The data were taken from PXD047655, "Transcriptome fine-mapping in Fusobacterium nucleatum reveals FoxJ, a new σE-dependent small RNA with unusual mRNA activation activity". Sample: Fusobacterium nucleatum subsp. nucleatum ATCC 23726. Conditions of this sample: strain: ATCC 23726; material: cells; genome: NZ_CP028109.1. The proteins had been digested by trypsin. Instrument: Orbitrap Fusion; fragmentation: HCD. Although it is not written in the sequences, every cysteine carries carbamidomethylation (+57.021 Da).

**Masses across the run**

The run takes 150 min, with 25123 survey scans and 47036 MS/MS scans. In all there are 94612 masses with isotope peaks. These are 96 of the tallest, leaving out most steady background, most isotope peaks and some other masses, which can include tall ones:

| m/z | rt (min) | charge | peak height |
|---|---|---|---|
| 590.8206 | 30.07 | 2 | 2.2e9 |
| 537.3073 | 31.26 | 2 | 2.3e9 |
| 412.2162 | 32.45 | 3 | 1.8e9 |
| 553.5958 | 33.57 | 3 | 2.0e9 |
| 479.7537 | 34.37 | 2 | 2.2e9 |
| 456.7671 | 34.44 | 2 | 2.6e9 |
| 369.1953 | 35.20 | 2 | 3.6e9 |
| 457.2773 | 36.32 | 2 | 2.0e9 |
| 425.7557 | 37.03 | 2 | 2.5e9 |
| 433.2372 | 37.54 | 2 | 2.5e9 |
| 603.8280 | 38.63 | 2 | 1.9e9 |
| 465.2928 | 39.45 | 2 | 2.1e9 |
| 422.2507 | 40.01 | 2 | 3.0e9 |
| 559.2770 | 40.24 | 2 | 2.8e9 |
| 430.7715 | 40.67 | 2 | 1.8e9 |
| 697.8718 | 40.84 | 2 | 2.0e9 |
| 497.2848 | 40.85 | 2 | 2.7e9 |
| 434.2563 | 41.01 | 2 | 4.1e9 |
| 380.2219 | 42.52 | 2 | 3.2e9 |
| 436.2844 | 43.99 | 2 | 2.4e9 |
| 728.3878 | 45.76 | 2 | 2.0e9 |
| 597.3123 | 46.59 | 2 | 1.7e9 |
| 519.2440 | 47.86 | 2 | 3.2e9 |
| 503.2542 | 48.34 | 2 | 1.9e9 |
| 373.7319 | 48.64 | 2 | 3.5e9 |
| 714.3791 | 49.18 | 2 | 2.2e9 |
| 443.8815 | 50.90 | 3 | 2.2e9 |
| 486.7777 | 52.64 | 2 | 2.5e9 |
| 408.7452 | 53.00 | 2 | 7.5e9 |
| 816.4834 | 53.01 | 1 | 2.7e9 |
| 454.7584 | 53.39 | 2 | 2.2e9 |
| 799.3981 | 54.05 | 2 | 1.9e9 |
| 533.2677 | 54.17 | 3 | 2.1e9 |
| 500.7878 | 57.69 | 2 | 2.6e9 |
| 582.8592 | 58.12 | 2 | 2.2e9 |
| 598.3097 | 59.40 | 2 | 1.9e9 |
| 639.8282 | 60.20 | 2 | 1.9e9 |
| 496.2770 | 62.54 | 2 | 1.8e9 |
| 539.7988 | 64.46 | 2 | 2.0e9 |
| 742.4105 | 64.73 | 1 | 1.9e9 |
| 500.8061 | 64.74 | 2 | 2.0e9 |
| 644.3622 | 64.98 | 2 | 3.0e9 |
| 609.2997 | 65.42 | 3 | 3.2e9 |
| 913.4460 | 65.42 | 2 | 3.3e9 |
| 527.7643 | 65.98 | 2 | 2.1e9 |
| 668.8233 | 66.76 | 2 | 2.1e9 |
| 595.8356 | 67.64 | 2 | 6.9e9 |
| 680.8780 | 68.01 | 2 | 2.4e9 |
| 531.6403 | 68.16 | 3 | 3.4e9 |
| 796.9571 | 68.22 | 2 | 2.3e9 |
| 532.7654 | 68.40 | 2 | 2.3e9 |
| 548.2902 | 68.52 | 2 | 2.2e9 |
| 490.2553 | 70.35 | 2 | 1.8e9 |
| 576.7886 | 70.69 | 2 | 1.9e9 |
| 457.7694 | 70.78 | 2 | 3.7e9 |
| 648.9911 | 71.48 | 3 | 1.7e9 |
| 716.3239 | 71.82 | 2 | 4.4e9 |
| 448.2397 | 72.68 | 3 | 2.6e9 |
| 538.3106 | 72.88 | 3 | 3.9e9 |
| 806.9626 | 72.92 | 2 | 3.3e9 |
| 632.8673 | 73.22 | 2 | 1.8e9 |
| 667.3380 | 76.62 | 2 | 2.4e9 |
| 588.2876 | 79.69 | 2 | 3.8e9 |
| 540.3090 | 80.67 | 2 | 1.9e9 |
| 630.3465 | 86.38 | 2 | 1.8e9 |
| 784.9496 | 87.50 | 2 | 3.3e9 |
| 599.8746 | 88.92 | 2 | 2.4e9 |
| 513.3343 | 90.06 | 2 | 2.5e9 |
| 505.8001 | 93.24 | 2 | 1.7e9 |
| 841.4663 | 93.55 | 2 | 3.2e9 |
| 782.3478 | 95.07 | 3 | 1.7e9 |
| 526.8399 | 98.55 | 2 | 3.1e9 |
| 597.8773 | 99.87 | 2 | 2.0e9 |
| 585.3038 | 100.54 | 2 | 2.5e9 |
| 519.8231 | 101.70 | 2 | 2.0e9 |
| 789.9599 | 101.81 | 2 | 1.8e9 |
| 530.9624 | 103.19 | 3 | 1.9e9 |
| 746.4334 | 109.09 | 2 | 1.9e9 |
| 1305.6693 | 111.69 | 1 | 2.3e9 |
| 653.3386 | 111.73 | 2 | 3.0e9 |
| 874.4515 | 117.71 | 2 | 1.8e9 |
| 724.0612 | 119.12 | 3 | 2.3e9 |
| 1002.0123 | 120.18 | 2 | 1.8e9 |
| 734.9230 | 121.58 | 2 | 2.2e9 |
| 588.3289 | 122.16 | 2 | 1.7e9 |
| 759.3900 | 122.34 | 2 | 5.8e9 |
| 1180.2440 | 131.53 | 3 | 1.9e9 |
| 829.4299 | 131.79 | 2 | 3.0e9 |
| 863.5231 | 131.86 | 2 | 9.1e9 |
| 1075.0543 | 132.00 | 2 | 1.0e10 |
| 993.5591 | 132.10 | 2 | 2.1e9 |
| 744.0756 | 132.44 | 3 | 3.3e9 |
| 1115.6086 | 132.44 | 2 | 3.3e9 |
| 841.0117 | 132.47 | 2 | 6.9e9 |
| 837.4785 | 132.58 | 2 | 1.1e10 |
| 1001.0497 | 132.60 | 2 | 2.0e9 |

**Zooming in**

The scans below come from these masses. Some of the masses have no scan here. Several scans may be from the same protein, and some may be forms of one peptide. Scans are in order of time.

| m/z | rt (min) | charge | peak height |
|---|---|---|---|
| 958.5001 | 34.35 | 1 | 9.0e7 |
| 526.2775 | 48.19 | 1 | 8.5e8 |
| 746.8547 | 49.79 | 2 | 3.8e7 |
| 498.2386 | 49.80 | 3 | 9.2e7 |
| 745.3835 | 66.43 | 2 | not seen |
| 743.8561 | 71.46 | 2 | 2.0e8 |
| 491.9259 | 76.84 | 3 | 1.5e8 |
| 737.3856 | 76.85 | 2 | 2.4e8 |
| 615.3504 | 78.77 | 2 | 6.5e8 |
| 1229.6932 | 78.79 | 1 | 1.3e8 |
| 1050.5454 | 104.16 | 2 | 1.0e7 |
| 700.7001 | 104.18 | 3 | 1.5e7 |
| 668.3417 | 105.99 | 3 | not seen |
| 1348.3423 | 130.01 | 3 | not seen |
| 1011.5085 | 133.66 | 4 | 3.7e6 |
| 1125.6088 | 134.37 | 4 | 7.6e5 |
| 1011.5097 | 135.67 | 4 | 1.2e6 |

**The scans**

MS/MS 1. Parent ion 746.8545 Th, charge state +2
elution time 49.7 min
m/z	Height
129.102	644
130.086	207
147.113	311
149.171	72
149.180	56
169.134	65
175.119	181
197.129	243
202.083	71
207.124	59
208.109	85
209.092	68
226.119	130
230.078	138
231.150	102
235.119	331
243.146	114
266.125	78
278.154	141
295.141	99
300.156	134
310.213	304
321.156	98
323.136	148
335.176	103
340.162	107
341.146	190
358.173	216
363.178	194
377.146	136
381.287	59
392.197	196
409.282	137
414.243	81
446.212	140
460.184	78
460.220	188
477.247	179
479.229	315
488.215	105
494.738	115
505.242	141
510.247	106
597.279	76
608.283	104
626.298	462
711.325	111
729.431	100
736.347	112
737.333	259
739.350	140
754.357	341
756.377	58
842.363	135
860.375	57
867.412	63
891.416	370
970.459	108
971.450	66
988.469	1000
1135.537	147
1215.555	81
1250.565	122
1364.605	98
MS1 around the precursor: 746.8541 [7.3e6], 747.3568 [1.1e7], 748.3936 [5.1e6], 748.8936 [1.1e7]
Proposed peptide: KNDFPHQFSGGMK (prob. 99%)
Identified fragments: y1 147.113, y2 278.154, y3 335.176, y4 392.197, y5 479.229, y6 626.298, y7 754.357, y8 891.416, y8^2 446.212, y9 988.469, y9^2 494.738, y10 1135.537, y11 1250.565, y12 1364.605, b2 243.146, b3 358.173, b4 505.242, b6 739.350, b7 867.412, b11 1215.555, b11^2 608.283, y1-18 129.102, y1-17 130.086, y7-18 736.347, y7-17 737.333, y9-18 970.459, y9-17 971.450, b2-17 226.119, b3-18 340.162, b3-17 341.146, b4-17 488.215, a4 477.247, int SGG 202.083, int PH-28 207.124, int ND 230.078, int PH 235.119, int HQ 266.125, int PHQ 363.178, int NDF 377.146, int FPHQ 510.247, int PHQFS 597.279

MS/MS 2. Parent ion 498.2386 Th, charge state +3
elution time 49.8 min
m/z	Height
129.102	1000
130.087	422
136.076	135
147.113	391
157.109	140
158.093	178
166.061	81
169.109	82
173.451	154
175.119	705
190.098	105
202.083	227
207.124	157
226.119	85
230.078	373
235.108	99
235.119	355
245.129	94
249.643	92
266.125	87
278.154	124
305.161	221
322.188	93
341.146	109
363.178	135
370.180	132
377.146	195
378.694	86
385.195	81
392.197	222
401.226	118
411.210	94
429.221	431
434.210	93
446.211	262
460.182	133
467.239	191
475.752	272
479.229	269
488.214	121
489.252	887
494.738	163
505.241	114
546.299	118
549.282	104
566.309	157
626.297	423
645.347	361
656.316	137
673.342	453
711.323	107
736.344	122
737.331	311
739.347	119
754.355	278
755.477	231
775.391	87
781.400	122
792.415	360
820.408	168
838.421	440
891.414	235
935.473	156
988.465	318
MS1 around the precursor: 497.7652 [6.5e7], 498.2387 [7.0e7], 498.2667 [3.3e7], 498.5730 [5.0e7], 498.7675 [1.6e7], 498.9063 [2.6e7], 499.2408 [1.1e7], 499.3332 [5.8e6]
The same neutral mass as scan 1, at another charge and at about the same time. Shared peaks include scan 1's y4, y5, y6, y7, y8, y8^2, y9 and y9^2.
Proposed peptide: KNDFPHQFSGGMK (prob. 99%)
Identified fragments: y1 147.113, y2 278.154, y4 392.197, y5 479.229, y6 626.297, y7 754.355, y8 891.414, y8^2 446.211, y9 988.465, y9^2 494.738, b4 505.241, b6 739.347, b6^2 370.180, b7^2 434.210, y1-18 129.102, y1-17 130.087, y7-18 736.344, y7-17 737.331, b2-17 226.119, b3-17 341.146, b4-17 488.214, int SGG 202.083, int PHQ 363.178, int NDF 377.146
Another precursor seems to contribute: RGGGTPFFR (2+), giving y1 175.119, y2 322.188, b5 429.221, y4 566.309, b7 673.342, y7 781.400, b8 820.408, y8 838.421

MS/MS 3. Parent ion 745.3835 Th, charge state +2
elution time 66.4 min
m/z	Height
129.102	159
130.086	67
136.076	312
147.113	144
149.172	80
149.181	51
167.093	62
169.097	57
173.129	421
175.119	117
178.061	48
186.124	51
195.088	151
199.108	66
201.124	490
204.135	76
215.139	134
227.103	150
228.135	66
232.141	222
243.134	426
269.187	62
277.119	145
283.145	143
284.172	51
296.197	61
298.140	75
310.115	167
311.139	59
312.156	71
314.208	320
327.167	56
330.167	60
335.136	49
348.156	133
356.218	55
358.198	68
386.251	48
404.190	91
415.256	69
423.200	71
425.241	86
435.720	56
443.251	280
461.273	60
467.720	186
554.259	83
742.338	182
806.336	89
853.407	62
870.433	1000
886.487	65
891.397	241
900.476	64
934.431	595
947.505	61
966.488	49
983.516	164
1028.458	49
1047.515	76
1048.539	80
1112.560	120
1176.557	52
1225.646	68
Proposed peptide: SILEIPEEEM(ox)RK (prob. 90%)
Identified fragments: y1 147.113, y7 934.431, y7^2 467.720, y8 1047.515, y9 1176.557, b2 201.124, b3 314.208, b4 443.251, y1-18 129.102, y1-17 130.086, y3-64 386.251, y7-64 870.433, y7-64^2 435.720, y8-64 983.516, y9-64 1112.560, y10-64 1225.646, b3-18 296.197, b4-18 425.241, a2 173.129, a4 415.256, int ILE 356.218

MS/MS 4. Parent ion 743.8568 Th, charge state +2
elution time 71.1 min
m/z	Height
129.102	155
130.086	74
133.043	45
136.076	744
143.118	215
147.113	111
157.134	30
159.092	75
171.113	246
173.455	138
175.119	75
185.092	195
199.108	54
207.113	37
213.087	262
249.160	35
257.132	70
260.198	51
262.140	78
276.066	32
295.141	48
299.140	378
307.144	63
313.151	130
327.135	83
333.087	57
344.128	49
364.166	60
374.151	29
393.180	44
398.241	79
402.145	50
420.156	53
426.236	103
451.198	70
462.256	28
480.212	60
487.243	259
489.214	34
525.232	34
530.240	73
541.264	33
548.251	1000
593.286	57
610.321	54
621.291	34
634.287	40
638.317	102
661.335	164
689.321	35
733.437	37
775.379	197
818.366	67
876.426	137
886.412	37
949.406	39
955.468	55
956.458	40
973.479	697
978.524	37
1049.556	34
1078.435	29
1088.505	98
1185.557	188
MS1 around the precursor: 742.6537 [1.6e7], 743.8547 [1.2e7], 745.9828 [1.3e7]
Proposed peptide: GLMPDPTNLPSGCK (prob. 99%)
Identified fragments: y1 147.113, y2 307.144, y3 364.166, y4 451.198, y5 548.251, y6 661.335, y7 775.379, y8 876.426, y9 973.479, y9^2 487.243, y10 1088.505, y11 1185.557, y11^2 593.286, b2 171.113, y1-18 129.102, y1-17 130.086, y5-18 530.240, y9-18 955.468, y9-17 956.458, a2 143.118, int PS 185.092, int PT 199.108, int PD 213.087, int PTN-18 295.141, int PTN 313.151, int MPD 344.128, int PSGC 402.145, int PTNL 426.236, int PDPTN 525.232, int PTNLPS 610.321, int PDPTNL 638.317, Imm-C(cam) 133.043

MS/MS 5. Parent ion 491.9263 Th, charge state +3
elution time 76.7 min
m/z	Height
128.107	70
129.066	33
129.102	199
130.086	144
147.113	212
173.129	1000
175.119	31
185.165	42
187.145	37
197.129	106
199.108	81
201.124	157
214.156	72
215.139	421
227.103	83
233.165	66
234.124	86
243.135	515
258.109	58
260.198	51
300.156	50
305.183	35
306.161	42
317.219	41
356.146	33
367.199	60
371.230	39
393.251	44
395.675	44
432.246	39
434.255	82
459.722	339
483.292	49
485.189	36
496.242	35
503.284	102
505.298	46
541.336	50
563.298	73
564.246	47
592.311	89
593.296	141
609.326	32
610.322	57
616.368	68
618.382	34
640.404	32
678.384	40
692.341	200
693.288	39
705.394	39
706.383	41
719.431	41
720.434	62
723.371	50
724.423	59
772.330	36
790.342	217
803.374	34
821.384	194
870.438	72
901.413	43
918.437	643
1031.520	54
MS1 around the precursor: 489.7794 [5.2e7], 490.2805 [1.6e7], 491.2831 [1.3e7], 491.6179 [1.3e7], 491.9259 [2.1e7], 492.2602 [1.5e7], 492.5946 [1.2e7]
Compared with scan 3, the neutral mass is about 16.00 Da lighter. Recurring here: that scan's b2 and y1. Moved by the same mass, divided by the ion's charge: scan 3's y7 to 918.437, y7^2 to 459.722, y8 to 1031.520.
Proposed peptide: SILEIPEEEMRK (prob. 99%)
Identified fragments: y1 147.113, y3 434.255, y4 563.298, y5 692.341, y6 821.384, y7 918.437, y7^2 459.722, y8 1031.520, b2 201.124, y1-18 129.102, y1-17 130.086, y6-18 803.374, y7-17 901.413, a2 173.129, int PE-28 199.108, int LE-28 215.139, int PE 227.103, int LE 243.135, int PEE 356.146, int PEEE 485.189, int PEEEMR 772.330

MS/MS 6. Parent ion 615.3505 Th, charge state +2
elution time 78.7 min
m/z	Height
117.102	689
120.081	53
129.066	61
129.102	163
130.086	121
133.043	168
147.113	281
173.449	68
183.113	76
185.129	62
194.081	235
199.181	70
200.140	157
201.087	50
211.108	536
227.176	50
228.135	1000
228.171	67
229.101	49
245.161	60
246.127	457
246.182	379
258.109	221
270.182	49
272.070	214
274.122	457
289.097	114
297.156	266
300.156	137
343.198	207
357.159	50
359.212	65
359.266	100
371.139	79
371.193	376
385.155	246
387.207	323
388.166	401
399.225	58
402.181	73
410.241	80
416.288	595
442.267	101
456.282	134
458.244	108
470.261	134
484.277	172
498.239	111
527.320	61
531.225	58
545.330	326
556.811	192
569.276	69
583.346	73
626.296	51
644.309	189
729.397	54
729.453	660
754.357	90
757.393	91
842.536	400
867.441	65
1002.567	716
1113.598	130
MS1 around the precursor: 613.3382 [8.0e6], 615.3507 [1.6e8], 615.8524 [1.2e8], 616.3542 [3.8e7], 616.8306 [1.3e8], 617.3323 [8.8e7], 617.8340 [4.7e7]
Proposed peptide: VQCLIAEGLVK (prob. 99%)
Identified fragments: y1 147.113, y2 246.182, y3 359.266, y4 416.288, y5 545.330, y7 729.453, y8 842.536, y9 1002.567, b2 228.135, b3 388.166, y1-18 129.102, y1-17 130.086, y2-18 228.171, y5-18 527.320, y10-17 1113.598, y10-18^2 556.811, b2-17 211.108, b3-17 371.139, a2 200.140, int IA 185.129, int LI-28 199.181, int AE 201.087, int LI 227.176, int CL-28 246.127, int AEG 258.109, int GLV 270.182, int CL 274.122, int QC 289.097, int EGL 300.156, int IAEG 371.193, int CLI 387.207, int EGLV 399.225, int QCL 402.181, int CLIA 458.244, Imm-C(cam) 133.043

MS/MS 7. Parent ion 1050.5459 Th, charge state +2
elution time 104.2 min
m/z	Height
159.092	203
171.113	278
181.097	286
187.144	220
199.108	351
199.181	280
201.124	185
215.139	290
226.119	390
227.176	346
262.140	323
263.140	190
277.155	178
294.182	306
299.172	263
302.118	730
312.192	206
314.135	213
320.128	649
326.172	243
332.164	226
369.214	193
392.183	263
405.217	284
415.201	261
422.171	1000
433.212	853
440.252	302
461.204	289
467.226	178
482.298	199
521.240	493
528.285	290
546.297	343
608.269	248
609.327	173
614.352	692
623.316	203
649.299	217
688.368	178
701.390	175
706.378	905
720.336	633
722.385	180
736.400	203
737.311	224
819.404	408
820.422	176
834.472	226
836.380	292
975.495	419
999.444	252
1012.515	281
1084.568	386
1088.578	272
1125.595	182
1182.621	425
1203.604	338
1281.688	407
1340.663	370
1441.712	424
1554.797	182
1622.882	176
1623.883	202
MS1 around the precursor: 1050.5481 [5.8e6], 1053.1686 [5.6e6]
Proposed peptide: TSMLLITHDLGVVAQVCDK (prob. 99%)
Identified fragments: y2 262.140, y3 422.171, y4 521.240, y5 649.299, y6 720.336, y7 819.404, y9 975.495, y10 1088.578, y11 1203.604, y12 1340.663, y13 1441.712, y14 1554.797, b3 320.128, b4 433.212, b5 546.297, b9 1012.515, b10 1125.595, b11 1182.621, b12 1281.688, b3-18 302.118, b4-18 415.201, b5-18 528.285, a4 405.217, int LG 171.113, int IT-28 187.144, int LL-28 199.181, int IT 215.139, int LL 227.176, int VAQ 299.172, int SML 332.164, int ITHD 467.226

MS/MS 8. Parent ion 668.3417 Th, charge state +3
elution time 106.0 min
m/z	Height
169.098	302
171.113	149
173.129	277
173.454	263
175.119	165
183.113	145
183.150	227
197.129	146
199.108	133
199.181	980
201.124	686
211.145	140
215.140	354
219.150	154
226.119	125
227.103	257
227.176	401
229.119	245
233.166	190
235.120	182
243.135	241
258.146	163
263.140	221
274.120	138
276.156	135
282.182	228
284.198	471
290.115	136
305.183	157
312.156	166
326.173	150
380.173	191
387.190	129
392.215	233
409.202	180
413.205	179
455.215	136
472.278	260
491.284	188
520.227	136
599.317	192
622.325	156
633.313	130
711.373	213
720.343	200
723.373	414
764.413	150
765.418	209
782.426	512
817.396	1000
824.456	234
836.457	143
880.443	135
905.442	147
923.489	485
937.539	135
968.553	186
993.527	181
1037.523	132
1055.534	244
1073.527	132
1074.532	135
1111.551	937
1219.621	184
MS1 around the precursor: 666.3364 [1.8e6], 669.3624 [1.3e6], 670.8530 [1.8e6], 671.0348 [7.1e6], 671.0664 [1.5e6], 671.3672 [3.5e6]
Proposed peptide: HPYTLGLFGSIPSLDEEK (prob. 99%)
Identified fragments: y2 276.156, y4 520.227, y5 633.313, y6 720.343, y7 817.396, y7^2 409.202, y10 1074.532, b2 235.120, b7 782.426, y2-18 258.146, y3-18 387.190, b3-18 380.173, b7-18 764.413, b10-18 1055.534, int LGL 284.198, int PSLD 413.205

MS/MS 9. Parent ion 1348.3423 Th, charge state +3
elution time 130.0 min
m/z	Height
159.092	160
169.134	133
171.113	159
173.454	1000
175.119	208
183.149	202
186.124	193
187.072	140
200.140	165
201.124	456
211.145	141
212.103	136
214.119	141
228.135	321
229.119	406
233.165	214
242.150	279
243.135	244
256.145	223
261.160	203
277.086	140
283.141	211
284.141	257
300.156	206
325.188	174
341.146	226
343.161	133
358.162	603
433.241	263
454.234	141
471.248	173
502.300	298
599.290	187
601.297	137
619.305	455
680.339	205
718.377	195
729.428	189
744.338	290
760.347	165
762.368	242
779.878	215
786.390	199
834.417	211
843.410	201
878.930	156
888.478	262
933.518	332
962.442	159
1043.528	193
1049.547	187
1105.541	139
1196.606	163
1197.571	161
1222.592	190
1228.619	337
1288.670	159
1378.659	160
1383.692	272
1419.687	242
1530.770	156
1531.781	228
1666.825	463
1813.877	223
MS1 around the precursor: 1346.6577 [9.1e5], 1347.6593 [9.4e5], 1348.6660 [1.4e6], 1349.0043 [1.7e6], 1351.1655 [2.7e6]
Proposed peptide: DLEIQYVKDDETVHAVN(deam)GISVDIAEGETLGLVGETGAGK (prob. 55%); else DLEIQYVKDDETVHAVNGISVDIAEGETLGLVGETGAGK selected as M+1 (prob. 35%)
Identified fragments under the best match: y5 433.241, y7 619.305, y8 718.377, y10 888.478, y14 1288.670, b2 229.119, b3 358.162, b4 471.248, b6 762.368, b14^2 843.410, b15^2 878.930, y2-18 186.124, y7-18 601.297, b20-18^2 1105.541, a2 201.124, int DIA 300.156, int AVN(deam)G 343.161

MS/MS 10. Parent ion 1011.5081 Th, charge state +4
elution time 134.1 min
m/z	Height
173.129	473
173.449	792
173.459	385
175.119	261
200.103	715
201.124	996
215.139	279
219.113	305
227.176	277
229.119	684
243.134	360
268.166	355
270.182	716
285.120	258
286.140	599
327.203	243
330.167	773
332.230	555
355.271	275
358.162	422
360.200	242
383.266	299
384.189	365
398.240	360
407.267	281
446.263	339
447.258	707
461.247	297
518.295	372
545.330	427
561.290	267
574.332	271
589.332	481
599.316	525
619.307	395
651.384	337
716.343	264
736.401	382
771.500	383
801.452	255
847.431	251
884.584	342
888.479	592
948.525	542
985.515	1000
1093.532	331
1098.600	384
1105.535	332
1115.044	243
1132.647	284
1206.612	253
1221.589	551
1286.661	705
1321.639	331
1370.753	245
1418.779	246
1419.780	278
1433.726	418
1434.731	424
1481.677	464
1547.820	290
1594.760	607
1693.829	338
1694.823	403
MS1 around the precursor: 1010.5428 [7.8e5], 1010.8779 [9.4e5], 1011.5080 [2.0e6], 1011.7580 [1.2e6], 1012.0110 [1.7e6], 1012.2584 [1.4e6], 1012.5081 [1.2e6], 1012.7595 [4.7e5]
Proposed peptide: DLEIQYVKDDETVHAVN(deam)GISVDIAEGETLGLVGETGAGK (prob. 55%)
Identified fragments: y7 619.307, y10 888.479, b2 229.119, b3 358.162, b22^2 1221.589, b12-18^2 716.343, b20-18^2 1105.535, a2 201.124, a3 330.167

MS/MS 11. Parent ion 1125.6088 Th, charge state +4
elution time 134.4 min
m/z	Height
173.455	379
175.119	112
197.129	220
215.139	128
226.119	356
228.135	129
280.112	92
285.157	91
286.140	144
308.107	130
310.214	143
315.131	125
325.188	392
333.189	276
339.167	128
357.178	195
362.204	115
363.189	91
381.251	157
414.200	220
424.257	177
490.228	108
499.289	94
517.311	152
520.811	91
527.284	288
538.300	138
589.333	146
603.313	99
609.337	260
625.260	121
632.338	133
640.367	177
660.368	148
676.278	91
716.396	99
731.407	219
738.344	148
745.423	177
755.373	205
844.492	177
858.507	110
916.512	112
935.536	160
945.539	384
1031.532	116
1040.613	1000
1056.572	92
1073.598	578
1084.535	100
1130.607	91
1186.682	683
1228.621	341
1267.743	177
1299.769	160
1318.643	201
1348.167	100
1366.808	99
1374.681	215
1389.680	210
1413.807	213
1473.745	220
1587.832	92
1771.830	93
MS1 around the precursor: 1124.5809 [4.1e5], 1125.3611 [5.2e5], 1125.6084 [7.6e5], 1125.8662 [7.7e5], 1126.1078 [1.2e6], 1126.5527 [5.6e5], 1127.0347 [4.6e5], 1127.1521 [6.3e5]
Proposed peptide: unidentified

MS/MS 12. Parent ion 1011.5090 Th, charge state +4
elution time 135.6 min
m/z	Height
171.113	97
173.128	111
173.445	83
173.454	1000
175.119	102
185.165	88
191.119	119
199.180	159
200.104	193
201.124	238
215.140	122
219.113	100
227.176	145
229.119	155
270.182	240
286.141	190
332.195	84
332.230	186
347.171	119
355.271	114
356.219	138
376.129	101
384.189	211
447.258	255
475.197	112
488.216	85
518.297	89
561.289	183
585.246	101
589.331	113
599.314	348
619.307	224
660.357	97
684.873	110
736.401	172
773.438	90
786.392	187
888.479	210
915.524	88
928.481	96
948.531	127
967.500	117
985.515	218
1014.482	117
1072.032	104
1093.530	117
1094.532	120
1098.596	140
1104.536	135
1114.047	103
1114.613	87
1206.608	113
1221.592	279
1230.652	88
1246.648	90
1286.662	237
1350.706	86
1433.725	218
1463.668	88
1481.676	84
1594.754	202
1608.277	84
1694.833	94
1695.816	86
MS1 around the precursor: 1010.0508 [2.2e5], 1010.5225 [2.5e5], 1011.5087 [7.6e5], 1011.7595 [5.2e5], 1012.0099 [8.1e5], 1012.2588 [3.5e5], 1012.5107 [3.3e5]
Proposed peptide: DLEIQYVKDDETVHAVN(deam)GISVDIAEGETLGLVGETGAGK (prob. 40%); else DLEIQYVKDDETVHAVNGISVDIAEGETLGLVGETGAGK selected as M+1 (prob. 10%)
Identified fragments under the best match: y4 332.195, y7 619.307, y10 888.479, b2 229.119, b5 599.314, b18^2 1014.482, b22^2 1221.592, a2 201.124

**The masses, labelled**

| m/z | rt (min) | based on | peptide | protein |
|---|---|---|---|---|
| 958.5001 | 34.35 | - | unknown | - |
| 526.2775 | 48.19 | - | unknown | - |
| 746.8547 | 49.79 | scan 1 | KNDFPHQFSGGMK | oppD2 |
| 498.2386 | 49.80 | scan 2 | KNDFPHQFSGGMK | oppD2 |
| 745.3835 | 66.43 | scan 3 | SILEIPEEEM(ox)RK | oppD2 |
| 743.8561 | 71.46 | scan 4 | GLMPDPTNLPSGCK | oppD2 |
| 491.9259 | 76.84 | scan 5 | SILEIPEEEMRK | oppD2 |
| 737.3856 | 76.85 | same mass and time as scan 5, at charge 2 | SILEIPEEEMRK | oppD2 |
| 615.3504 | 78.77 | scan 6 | VQCLIAEGLVK | oppD2 |
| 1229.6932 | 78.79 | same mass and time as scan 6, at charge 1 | VQCLIAEGLVK | oppD2 |
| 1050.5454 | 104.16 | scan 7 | TSMLLITHDLGVVAQVCDK | oppD2 |
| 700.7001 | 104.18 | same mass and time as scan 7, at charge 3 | TSMLLITHDLGVVAQVCDK | oppD2 |
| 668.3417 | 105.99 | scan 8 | HPYTLGLFGSIPSLDEEK | oppD2 |
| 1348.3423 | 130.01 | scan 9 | DLEIQYVKDDETVHAVN(deam)GISVDIAEGETLGLVGETGAGK (uncertain) | oppD2 |
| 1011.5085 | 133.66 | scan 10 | DLEIQYVKDDETVHAVN(deam)GISVDIAEGETLGLVGETGAGK (uncertain) | oppD2, if the peptide is right |
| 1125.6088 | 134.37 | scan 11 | unknown | - |
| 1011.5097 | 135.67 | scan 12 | DLEIQYVKDDETVHAVN(deam)GISVDIAEGETLGLVGETGAGK (only a guess) | oppD2, if the peptide is right |

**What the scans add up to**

- Scans 1, 2, 3, 4, 5, 6, 7, 8 and 9: 7 peptides of ABC transporter, ATP-binding protein (oppD2, D5RBV0). These scans cover residues 11-49, 78-89, 149-161, 207-225, 249-266, 274-287 and 315-325 of its 335 residues. Scans 10 and 12 may belong here too.